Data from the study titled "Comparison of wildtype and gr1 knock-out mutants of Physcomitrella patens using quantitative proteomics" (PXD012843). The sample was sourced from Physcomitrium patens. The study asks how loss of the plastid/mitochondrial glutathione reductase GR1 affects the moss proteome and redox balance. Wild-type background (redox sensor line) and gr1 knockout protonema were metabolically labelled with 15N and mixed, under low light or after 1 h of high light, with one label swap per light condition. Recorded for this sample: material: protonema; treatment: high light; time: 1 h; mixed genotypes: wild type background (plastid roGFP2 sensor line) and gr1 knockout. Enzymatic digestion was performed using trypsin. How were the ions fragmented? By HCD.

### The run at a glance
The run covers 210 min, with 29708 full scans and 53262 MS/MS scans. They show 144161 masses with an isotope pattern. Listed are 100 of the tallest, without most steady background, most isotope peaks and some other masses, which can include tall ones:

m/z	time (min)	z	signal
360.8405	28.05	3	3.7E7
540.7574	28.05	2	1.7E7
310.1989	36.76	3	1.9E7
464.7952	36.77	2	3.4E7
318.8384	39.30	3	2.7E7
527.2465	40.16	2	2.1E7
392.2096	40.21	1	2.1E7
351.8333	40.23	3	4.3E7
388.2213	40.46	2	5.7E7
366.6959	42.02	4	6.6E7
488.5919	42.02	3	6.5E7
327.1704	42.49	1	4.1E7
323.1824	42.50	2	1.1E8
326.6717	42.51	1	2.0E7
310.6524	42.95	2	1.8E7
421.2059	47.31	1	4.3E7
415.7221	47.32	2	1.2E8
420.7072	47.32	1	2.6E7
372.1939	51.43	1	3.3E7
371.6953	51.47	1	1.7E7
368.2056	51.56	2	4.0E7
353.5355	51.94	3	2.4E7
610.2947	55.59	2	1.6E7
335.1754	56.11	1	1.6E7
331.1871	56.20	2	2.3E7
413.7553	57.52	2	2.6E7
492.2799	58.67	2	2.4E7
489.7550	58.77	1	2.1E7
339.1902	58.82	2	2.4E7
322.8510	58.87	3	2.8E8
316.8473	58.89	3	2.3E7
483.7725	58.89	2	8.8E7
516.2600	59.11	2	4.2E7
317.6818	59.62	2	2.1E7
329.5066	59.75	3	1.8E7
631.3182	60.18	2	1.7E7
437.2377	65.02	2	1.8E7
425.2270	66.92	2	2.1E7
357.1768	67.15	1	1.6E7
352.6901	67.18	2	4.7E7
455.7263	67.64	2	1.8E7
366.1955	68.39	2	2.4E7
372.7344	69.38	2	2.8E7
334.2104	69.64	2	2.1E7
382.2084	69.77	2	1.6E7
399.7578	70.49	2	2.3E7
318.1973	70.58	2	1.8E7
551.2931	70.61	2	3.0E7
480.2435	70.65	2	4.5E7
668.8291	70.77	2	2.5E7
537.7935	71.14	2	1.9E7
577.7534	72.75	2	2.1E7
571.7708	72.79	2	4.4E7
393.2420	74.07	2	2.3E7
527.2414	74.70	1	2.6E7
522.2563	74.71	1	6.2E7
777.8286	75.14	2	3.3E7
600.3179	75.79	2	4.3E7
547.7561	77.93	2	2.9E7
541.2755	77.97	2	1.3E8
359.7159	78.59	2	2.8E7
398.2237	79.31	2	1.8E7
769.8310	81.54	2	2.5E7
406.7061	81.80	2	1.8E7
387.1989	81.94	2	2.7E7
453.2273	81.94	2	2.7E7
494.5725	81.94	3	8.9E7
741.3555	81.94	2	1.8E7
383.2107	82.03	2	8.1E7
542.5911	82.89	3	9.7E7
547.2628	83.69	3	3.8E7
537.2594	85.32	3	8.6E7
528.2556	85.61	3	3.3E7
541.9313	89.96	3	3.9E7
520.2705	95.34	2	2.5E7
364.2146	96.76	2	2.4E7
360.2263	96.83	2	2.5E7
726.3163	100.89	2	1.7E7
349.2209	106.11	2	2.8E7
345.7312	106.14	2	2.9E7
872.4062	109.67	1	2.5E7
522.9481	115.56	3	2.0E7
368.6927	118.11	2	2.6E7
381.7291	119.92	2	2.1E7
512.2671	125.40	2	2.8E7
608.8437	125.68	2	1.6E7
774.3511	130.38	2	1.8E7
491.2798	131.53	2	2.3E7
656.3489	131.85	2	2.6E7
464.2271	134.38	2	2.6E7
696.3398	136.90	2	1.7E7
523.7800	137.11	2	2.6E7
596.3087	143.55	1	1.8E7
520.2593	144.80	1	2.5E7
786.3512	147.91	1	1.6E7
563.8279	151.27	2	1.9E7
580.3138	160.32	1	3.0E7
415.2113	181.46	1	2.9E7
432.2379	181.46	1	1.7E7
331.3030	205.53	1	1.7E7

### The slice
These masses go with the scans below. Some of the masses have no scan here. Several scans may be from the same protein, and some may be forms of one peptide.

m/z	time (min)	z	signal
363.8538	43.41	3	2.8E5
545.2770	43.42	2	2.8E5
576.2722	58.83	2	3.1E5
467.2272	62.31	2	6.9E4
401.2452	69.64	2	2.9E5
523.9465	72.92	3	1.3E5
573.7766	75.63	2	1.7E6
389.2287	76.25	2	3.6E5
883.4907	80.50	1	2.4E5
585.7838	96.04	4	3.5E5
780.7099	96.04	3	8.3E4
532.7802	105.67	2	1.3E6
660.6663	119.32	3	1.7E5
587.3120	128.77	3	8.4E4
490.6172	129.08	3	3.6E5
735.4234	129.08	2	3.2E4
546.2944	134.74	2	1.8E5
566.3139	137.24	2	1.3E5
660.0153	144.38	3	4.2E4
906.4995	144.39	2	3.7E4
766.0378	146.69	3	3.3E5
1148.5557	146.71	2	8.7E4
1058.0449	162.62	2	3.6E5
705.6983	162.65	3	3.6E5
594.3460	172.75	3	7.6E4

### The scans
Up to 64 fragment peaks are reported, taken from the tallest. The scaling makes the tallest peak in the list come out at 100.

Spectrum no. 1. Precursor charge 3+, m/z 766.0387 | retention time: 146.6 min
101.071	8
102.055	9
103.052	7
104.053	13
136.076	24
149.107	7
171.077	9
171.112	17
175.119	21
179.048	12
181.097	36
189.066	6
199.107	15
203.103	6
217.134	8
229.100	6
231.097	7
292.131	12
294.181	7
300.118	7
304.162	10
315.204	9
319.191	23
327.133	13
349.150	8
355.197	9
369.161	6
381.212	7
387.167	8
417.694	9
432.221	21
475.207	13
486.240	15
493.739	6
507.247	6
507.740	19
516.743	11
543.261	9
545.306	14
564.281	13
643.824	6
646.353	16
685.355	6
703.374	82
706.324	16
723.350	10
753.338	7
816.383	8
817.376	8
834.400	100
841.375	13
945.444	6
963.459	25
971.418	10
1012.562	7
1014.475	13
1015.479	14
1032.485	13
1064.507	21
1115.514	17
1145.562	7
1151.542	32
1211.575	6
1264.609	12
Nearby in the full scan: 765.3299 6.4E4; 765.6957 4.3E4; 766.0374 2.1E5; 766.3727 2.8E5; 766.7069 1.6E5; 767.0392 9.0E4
Proposed peptides:
1. MPSAVGYQPTLSTEMGTLQER | 99%
Source protein: ATP synthase subunit beta, chloroplastic (atpB, P80658)
Matched peaks: imm. Q 101.071; imm. E 102.055; imm. M 104.053; imm. Y 136.076; internal-AV 171.112; y1 175.119; internal-PT-H2O 181.097; internal-PT 199.107; internal-TE-CO 203.103; b2 229.100; internal-TE 231.097; internal-YQ 292.131; y2 304.162; internal-GYQ 349.150; internal-PSAV 355.197; b4-H2O 369.161; b4 387.167; y3 432.221; b5 486.240; b6 543.261; y4 545.306; y5 646.353; y6 703.374; b7 706.324; y13-NH3²⁺ 723.350; y8-H2O 945.444; y8 963.459; b10-H2O 1014.475; b10-H2O isotope 1015.479; b10 1032.485; y9 1064.507; b11 1145.562; y10 1151.542

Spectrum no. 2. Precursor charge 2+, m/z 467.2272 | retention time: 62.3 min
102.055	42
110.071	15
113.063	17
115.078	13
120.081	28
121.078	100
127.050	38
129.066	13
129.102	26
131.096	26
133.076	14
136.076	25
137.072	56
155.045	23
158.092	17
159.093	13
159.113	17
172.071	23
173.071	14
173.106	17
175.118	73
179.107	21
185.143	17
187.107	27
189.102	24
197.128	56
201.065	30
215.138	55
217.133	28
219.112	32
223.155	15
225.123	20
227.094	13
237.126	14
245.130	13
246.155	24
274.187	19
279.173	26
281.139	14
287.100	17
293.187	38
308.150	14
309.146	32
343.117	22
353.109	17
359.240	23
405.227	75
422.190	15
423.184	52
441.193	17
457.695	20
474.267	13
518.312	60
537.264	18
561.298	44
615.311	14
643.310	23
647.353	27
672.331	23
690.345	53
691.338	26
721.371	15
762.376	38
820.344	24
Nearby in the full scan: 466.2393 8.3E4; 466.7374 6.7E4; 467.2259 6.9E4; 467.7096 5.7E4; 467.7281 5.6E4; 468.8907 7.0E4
Proposed peptides:
1. GNDEIMVR | 99%
Source protein: aconitate hydratase (LOC112292402, A0A2K1JEJ8)
Matched peaks: imm. E 102.055; b2-NH3 155.045; y1-NH3 158.092; b2 172.071; y1 175.118; y2 274.187; b3 287.100; y3 405.227; y4 518.312; y5 647.353; y6 762.376

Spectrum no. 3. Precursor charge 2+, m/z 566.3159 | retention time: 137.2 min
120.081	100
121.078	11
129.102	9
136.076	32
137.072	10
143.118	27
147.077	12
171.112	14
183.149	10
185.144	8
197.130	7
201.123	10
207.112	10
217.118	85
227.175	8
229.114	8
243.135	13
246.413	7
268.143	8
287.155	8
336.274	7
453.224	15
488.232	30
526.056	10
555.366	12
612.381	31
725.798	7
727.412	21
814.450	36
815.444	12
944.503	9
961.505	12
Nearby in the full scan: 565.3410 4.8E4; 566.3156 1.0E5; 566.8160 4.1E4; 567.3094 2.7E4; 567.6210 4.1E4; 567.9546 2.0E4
Proposed peptides:
1. GLFSDGPVAIR | 99%
Source protein: 3-phosphoshikimate 1-carboxyvinyltransferase (LOC112273460, A0A7I4BZZ3)
Matched peaks: imm. F 120.081; a2 143.118; b2 171.112; internal-PV 197.130; y5 555.366; y6 612.381; y7 727.412; y8 814.450; y9 961.505

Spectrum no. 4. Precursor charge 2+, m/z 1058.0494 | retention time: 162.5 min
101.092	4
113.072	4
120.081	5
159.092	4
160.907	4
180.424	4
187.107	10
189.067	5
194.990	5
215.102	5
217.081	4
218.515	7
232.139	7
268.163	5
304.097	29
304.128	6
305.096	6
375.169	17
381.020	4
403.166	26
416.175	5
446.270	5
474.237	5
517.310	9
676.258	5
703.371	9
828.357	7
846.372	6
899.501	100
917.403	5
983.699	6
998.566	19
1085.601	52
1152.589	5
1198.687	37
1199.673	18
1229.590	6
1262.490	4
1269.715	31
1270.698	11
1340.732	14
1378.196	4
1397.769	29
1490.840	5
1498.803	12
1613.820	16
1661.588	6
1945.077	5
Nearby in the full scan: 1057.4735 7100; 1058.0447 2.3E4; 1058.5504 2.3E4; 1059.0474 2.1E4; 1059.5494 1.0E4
Proposed peptides:
1. GMDVVDTGAALSVPVGEATLGR | 90%
Source protein: ATP synthase subunit beta, chloroplastic (atpB, P80658)
Matched peaks: internal-SV 187.107; b2 189.067; internal-DV 215.102; internal-DT 217.081; y2 232.139; b3 304.097; a4 375.169; b4 403.166; y4 446.270; y5 517.310; y7 703.371; b9-H2O 828.357; b9 846.372; y9 899.501; b10 917.403; y10 998.566; y11 1085.601; y12 1198.687; y13 1269.715; y14 1340.732; y15 1397.769; y16 1498.803; y17 1613.820

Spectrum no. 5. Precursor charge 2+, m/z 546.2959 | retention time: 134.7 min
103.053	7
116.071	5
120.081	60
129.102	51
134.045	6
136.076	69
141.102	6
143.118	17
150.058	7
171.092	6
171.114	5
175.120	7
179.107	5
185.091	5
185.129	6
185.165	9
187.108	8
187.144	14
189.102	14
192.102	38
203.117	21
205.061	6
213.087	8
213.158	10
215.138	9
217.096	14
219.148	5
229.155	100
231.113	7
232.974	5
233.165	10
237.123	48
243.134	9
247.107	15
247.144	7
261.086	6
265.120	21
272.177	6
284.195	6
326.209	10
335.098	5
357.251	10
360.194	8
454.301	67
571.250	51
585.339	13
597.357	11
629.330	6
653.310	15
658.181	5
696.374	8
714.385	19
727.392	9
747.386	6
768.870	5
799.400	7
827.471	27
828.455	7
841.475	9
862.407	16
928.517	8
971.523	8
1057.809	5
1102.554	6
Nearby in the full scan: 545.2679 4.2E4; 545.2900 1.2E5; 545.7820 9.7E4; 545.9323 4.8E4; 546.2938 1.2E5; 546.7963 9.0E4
Proposed peptides:
1. YTIEMPPLK | 99%
Source protein: aconitate hydratase (LOC112292402, A0A2K1JEJ8)
Matched peaks: y1-H2O 129.102; imm. Y 136.076; a2 237.123; b2-H2O 247.107; b2 265.120; y3 357.251; b3-H2O 360.194; y4 454.301; y5 585.339; y6-H2O 696.374; y6 714.385; y7 827.471; y8 928.517

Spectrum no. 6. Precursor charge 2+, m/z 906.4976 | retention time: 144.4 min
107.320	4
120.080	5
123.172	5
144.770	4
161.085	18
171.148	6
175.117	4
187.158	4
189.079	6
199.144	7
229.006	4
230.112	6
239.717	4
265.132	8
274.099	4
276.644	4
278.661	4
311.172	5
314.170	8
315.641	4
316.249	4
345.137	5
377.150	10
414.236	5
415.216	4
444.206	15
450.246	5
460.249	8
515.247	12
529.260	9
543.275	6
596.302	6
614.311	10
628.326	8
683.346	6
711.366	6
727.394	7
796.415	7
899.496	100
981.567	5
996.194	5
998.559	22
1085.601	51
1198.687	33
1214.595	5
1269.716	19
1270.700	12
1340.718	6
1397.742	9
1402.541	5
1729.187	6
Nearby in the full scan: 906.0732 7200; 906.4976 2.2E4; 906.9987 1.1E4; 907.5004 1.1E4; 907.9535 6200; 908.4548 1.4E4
Against scan 4, this peptide measures about 303.10 Da lighter. Shared peaks include scan 4's y9, y10, y11, y12 and y13. Moved by the same mass: that scan's b9 to 543.275 (b6 here), b10 to 614.311 (b7 here).
Proposed peptides:
1. VVDTGAALSVPVGEATLGR | 99%
Source protein: ATP synthase subunit beta, chloroplastic (atpB, P80658)
Matched peaks: a2 171.148; y1 175.117; b2 199.144; internal-TGA 230.112; b3 314.170; internal-DTGA 345.137; b4 415.216; y9²⁺ 450.246; b6 543.275; b7-H2O 596.302; b7 614.311; b8 727.394; b9-H2O 796.415; y9 899.496; y10 998.559; y11 1085.601; y12 1198.687; y13 1269.716

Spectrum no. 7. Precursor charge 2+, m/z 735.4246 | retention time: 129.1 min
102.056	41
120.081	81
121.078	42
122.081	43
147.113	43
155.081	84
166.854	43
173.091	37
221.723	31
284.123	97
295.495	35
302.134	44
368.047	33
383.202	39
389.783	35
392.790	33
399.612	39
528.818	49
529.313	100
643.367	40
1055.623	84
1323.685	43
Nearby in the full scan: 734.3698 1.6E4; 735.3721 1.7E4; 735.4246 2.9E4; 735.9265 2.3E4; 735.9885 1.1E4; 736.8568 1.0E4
Proposed peptides:
1. ATELGLEVKPWVK | 90%
Source protein: aconitate hydratase (LOC112292402, A0A2K1JEJ8)
Matched peaks: imm. E 102.056; y1 147.113; b2-H2O 155.081; b2 173.091; b3-H2O 284.123; b3 302.134; y4 529.313; y9 1055.623

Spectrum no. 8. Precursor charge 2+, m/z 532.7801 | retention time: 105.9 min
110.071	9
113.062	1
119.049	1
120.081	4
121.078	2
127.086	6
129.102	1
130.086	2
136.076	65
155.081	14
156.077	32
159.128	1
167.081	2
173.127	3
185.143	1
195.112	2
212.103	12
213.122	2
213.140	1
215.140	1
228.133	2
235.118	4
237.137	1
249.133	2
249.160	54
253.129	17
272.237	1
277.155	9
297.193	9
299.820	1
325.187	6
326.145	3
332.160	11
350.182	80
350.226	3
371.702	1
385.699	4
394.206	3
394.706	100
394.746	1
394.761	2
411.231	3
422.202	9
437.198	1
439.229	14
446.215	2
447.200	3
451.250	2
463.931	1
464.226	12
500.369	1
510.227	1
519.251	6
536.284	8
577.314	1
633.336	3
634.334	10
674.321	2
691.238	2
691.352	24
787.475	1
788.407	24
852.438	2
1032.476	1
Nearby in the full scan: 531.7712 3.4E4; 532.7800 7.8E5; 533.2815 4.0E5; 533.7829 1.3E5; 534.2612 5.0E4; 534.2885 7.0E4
Proposed peptides:
1. YLPGGINPPH | 99%
Source protein: Germin-like protein (PpGLP5, Q5KSC2)
Matched peaks: imm. H 110.071; internal-PG-CO 127.086; imm. Y 136.076; internal-PG 155.081; y1 156.077; internal-PP 195.112; internal-NP 212.103; internal-IN 228.133; y2-H2O 235.118; a2 249.160; y2 253.129; b2 277.155; internal-INP 325.187; y3 350.182; y8²⁺ 394.706; internal-PGGIN 439.229; y4-H2O 446.215; y4-NH3 447.200; y9²⁺ 451.250; y4 464.226; internal-PGGINP 536.284; y5 577.314; y6 634.334; y7-NH3 674.321; y7 691.352; y8 788.407

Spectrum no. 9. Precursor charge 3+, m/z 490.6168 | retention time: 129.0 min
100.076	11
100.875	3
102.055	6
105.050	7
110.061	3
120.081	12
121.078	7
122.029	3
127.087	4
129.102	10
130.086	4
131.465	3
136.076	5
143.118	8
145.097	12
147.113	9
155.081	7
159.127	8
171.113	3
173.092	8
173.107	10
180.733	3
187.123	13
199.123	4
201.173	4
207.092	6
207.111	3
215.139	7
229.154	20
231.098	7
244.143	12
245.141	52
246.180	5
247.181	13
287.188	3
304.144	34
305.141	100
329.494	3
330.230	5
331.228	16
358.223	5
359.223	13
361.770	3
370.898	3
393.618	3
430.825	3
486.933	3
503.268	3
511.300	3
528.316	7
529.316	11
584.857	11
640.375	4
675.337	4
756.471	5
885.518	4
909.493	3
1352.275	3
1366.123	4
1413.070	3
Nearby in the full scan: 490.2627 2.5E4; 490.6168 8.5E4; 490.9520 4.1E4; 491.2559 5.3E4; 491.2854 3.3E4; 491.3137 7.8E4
The same neutral mass as scan 7, in a different charge state and at about the same time. The peaks in common include that scan's b2, y1 and y4.
Proposed peptides:
1. ATELGLEVKPWVK | 99%
Source protein: aconitate hydratase (LOC112292402, A0A2K1JEJ8)
Matched peaks: imm. E 102.055; y1-H2O 129.102; y1-NH3 130.086; a2 145.097; y1 147.113; b2-H2O 155.081; b2 173.092; y2-NH3 229.154; y2 246.180; y4-H2O 511.300; y9²⁺ 528.316; y4 529.316; y10²⁺ 584.857; y5-NH3 640.375; y6 756.471; y7 885.518

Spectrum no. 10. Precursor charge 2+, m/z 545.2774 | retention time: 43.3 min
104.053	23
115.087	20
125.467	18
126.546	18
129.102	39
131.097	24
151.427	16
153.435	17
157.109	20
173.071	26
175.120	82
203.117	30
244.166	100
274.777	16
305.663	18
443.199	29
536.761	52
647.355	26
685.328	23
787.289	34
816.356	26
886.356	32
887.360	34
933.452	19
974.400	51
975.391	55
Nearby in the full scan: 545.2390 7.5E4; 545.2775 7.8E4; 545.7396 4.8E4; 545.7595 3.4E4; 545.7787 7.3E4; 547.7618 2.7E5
Against scan 2, this peptide measures about 156.10 Da heavier. The peaks in common include that scan's y1 and y5. Shifted by that mass: that scan's b3 to 443.199 (b4 here).
Proposed peptides:
1. RGNDEIMVR | 99%
Source protein: aconitate hydratase (LOC112292402, A0A2K1JEJ8)
Matched peaks: imm. M 104.053; y1-H2O 157.109; y1 175.120; b4 443.199; p-NH3²⁺ 536.761; y5 647.355; b6 685.328; b7 816.356; y8 933.452

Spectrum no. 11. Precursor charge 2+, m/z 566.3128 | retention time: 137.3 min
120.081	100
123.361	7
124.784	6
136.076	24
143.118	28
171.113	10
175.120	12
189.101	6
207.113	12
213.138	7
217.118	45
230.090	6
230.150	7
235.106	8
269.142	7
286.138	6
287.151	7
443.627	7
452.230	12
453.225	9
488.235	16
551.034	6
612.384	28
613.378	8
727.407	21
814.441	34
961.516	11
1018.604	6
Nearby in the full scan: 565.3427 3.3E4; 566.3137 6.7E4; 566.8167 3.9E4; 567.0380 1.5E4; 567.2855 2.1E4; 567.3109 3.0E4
Same precursor as scan 3 and at about the same time. Shared peaks include scan 3's b2, y6, y7, y8 and y9.
Proposed peptides:
1. GLFSDGPVAIR | 99%
Source protein: 3-phosphoshikimate 1-carboxyvinyltransferase (LOC112273460, A0A7I4BZZ3)
Matched peaks: imm. F 120.081; a2 143.118; b2 171.113; y1 175.120; internal-FS-CO 207.113; internal-FS 235.106; y6 612.384; y7 727.407; y8 814.441; y9 961.516

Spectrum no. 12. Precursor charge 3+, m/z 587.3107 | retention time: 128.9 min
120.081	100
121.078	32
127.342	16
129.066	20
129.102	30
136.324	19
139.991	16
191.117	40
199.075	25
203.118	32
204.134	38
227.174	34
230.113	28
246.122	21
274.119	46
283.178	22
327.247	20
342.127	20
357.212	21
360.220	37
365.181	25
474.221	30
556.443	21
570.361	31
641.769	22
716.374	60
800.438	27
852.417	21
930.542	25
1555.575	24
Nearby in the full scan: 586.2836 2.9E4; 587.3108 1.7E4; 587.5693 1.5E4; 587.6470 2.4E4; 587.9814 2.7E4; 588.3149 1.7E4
Proposed peptides:
1. AGTVNIDFEKDPIGVGK | 90%
Source protein: aconitate hydratase (LOC112292402, A0A2K1JEJ8)
Matched peaks: imm. F 120.081; b2 129.066; y1-H2O 129.102; y2 204.134; b3 230.113; y4 360.220; y6 570.361; y13²⁺ 716.374

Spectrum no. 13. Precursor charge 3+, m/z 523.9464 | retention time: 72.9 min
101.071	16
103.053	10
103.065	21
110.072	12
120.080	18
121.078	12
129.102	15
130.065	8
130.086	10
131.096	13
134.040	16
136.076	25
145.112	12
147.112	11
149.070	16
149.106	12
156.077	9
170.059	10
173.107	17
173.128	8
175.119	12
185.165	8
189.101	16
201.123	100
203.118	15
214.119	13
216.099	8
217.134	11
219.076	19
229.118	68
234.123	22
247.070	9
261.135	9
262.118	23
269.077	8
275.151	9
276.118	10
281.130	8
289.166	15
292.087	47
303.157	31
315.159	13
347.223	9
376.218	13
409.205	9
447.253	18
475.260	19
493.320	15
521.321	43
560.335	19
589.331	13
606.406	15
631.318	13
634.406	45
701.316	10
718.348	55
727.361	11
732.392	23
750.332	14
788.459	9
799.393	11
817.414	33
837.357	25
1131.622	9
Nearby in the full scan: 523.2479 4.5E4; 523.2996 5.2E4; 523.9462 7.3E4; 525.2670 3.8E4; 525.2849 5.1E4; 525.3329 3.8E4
Proposed peptides:
1. RGPPLIVSGSDDGTAK | 90%
Source protein: Uncharacterized protein (LOC112284065, A9STI4)
Matched peaks: y1-H2O 129.102; y1-NH3 130.086; y1 147.112; y2-NH3 201.123; y4 376.218; b5 521.321; a6 606.406; b6 634.406; y8 750.332; y9 837.357

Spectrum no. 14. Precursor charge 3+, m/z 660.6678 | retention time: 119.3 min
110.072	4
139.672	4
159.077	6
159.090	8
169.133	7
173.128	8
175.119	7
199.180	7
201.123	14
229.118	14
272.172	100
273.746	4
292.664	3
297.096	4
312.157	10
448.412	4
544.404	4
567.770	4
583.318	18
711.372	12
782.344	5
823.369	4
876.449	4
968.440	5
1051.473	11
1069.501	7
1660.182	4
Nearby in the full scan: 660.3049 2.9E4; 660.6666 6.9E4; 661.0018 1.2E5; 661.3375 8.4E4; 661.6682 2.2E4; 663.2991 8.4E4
Proposed peptides:
1. VEWTEHSVTVTGAPVDPR | 90%
Source protein: 3-phosphoshikimate 1-carboxyvinyltransferase (LOC112273460, A0A7I4BZZ3)
Matched peaks: imm. H 110.072; internal-TG 159.077; imm. W 159.090; y1 175.119; a2 201.123; b2 229.118; y2 272.172; y5 583.318; y7 711.372; b6 782.344; y16²⁺ 876.449; b8 968.440; b9-H2O 1051.473; b9 1069.501

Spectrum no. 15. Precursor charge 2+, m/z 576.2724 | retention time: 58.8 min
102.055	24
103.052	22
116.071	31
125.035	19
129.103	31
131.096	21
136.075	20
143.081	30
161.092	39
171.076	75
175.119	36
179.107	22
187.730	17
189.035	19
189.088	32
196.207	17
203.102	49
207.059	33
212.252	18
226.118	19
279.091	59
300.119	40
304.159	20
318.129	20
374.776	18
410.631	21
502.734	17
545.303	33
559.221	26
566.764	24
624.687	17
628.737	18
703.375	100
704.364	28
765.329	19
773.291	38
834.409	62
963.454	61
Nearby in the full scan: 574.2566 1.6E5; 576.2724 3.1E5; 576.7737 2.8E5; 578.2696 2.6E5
Compared with scan 1, the neutral mass is about 1144.56 Da lighter. Recurring here: scan 1's y1, y2, y4, y6 and y8.
Proposed peptides:
1. STEMGTLQER | 99%
Source protein: ATP synthase subunit beta, chloroplastic (atpB, P80658)
Matched peaks: imm. E 102.055; a2 161.092; b2-H2O 171.076; y1 175.119; b2 189.088; b3-H2O 300.119; y2 304.159; b3 318.129; y4 545.303; y6 703.375; y7 834.409; y8 963.454

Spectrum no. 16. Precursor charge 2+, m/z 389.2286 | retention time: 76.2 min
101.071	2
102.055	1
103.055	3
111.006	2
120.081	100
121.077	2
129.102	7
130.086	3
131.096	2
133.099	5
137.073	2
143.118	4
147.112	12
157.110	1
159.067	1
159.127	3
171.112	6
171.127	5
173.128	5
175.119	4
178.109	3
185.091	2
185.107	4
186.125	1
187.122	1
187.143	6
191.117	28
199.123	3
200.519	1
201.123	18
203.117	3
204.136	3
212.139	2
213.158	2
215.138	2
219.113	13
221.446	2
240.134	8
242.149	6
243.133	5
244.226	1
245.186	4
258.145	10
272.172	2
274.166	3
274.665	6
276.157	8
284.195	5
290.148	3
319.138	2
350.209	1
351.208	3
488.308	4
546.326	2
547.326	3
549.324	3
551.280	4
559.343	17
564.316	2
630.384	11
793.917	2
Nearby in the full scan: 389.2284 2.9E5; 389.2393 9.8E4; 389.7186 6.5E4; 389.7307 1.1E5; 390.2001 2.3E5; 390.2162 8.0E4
Proposed peptides:
1. FAAVLEK | 98%
Source protein: 3-phosphoshikimate 1-carboxyvinyltransferase (LOC112273460, A0A7I4BZZ3)
Matched peaks: imm. E 102.055; imm. F 120.081; y1-H2O 129.102; y1-NH3 130.086; internal-AV-CO 143.118; y1 147.112; internal-AV 171.112; a2 191.117; internal-VL 213.158; internal-LE-CO 215.138; b2 219.113; internal-AAV 242.149; internal-LE 243.133; y2-H2O 258.145; y2 276.157; internal-AVL 284.195; b3 290.148; y4 488.308; y5 559.343; y6 630.384

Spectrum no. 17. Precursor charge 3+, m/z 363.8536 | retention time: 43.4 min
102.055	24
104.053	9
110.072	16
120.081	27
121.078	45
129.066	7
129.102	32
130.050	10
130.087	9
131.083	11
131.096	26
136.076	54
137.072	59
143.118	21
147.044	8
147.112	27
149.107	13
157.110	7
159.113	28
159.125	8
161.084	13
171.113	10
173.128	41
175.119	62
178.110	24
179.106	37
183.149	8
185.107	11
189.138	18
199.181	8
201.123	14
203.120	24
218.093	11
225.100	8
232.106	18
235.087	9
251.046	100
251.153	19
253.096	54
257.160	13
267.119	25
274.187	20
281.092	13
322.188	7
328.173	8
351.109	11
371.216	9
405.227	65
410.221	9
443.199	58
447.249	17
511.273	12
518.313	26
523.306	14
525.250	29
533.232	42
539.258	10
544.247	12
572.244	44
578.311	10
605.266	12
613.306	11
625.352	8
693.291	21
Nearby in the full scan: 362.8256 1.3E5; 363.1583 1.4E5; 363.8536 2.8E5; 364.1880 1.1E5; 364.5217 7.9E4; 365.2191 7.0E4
Compared with scan 2, this peptide measures about 156.10 Da heavier. The peaks in common include scan 2's y1, y2, y3 and y4. Shifted by that mass: scan 2's b2 to 328.173 (b3 here), b3 to 443.199 (b4 here).
Proposed peptides:
1. RGNDEIMVR | 99%
Source protein: aconitate hydratase (LOC112292402, A0A2K1JEJ8)
Matched peaks: imm. E 102.055; imm. M 104.053; y1-H2O 157.110; y1 175.119; y3²⁺ 203.120; y2-NH3 257.160; y2 274.187; b3 328.173; y3 405.227; b4 443.199; y4 518.313; a5 544.247; b5 572.244

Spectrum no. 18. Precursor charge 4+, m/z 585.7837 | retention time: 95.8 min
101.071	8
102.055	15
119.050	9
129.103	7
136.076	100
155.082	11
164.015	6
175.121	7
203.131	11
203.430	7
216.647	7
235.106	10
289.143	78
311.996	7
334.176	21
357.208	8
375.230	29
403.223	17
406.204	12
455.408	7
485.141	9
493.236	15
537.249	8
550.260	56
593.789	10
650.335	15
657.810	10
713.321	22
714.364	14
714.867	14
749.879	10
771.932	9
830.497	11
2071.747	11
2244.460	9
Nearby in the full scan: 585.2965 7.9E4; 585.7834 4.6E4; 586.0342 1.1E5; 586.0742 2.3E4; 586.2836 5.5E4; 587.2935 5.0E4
Proposed peptides:
1. YKEEGHDTIILAGAEYGSGSSR | 90%
Source protein: aconitate hydratase (LOC112292402, A0A2K1JEJ8)
Matched peaks: imm. E 102.055; imm. Y 136.076; y1 175.121; y4 406.204; y5 493.236; b9²⁺ 537.249; b10²⁺ 593.789; b11²⁺ 650.335; y7 713.321; b13²⁺ 714.364; b13²⁺ isotope 714.867; b14²⁺ 749.879

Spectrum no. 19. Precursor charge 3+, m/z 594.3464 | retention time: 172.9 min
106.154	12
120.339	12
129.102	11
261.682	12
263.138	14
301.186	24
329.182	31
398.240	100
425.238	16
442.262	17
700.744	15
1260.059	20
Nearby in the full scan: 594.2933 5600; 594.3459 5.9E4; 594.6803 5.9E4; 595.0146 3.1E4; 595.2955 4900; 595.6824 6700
Proposed peptides:
1. ISQIIGPVLDVTFPPGK | 90%
Source protein: ATP synthase subunit beta, chloroplastic (atpB, P80658)
Matched peaks: y1-H2O 129.102; y3 301.186; b3 329.182; y4 398.240; b4-NH3 425.238; b4 442.262

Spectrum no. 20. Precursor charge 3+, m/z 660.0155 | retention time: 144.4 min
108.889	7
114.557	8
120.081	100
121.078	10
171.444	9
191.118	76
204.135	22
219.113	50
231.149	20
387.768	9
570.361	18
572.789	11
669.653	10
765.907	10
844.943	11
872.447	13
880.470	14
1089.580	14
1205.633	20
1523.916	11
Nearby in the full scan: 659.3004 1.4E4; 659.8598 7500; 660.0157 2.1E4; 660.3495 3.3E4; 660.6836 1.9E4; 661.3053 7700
Proposed peptides:
1. AFAGTVNIDFEKDPIGVGK | 90%
Source protein: aconitate hydratase (LOC112292402, A0A2K1JEJ8)
Matched peaks: imm. F 120.081; a2 191.118; y2 204.135; b2 219.113; y6 570.361; y14²⁺ 765.907; y16²⁺ 844.943; y17²⁺ 880.470; y10 1089.580

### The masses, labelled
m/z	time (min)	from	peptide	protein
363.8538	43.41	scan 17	RGNDEIMVR	aconitate hydratase (A0A2K1JEJ8)
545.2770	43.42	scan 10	RGNDEIMVR	aconitate hydratase (A0A2K1JEJ8)
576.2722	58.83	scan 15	STEMGTLQER	atpB
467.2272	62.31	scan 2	GNDEIMVR	aconitate hydratase (A0A2K1JEJ8)
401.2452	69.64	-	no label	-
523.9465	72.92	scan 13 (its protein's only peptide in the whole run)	RGPPLIVSGSDDGTAK	Uncharacterized protein (A9STI4) (rests on one peptide)
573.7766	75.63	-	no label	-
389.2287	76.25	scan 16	FAAVLEK	3-phosphoshikimate 1-carboxyvinyltransferase (A0A7I4BZZ3)
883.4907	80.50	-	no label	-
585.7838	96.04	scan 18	YKEEGHDTIILAGAEYGSGSSR	aconitate hydratase (A0A2K1JEJ8)
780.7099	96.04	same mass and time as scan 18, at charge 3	YKEEGHDTIILAGAEYGSGSSR	aconitate hydratase (A0A2K1JEJ8)
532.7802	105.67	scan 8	YLPGGINPPH	PpGLP5
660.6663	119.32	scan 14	VEWTEHSVTVTGAPVDPR	3-phosphoshikimate 1-carboxyvinyltransferase (A0A7I4BZZ3)
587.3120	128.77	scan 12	AGTVNIDFEKDPIGVGK	aconitate hydratase (A0A2K1JEJ8)
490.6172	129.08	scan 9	ATELGLEVKPWVK	aconitate hydratase (A0A2K1JEJ8)
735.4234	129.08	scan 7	ATELGLEVKPWVK	aconitate hydratase (A0A2K1JEJ8)
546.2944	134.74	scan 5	YTIEMPPLK	aconitate hydratase (A0A2K1JEJ8)
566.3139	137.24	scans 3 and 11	GLFSDGPVAIR	3-phosphoshikimate 1-carboxyvinyltransferase (A0A7I4BZZ3)
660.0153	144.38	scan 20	AFAGTVNIDFEKDPIGVGK	aconitate hydratase (A0A2K1JEJ8)
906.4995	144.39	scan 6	VVDTGAALSVPVGEATLGR	atpB
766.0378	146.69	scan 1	MPSAVGYQPTLSTEMGTLQER	atpB
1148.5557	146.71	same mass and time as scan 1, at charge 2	MPSAVGYQPTLSTEMGTLQER	atpB
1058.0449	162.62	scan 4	GMDVVDTGAALSVPVGEATLGR	atpB
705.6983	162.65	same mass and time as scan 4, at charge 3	GMDVVDTGAALSVPVGEATLGR	atpB
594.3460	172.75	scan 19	ISQIIGPVLDVTFPPGK	atpB

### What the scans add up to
- Scans 1, 4, 6, 15 and 19: 5 peptides of ATP synthase subunit beta, chloroplastic (atpB, P80658). These scans cover residues 23-39, 88-109 and 292-312 of its 494 residues.
- Scans 2, 5, 7, 9, 10, 12, 17, 18 and 20: 7 peptides of aconitate hydratase (LOC112292402, A0A2K1JEJ8). These scans cover residues 589-601, 694-712, 846-854, 893-914 and 969-977 of its 1026 residues.
- Scans 3, 11, 14 and 16: 3 peptides of 3-phosphoshikimate 1-carboxyvinyltransferase (LOC112273460, A0A7I4BZZ3). These scans cover residues 376-382, 387-404 and 430-440 of its 534 residues.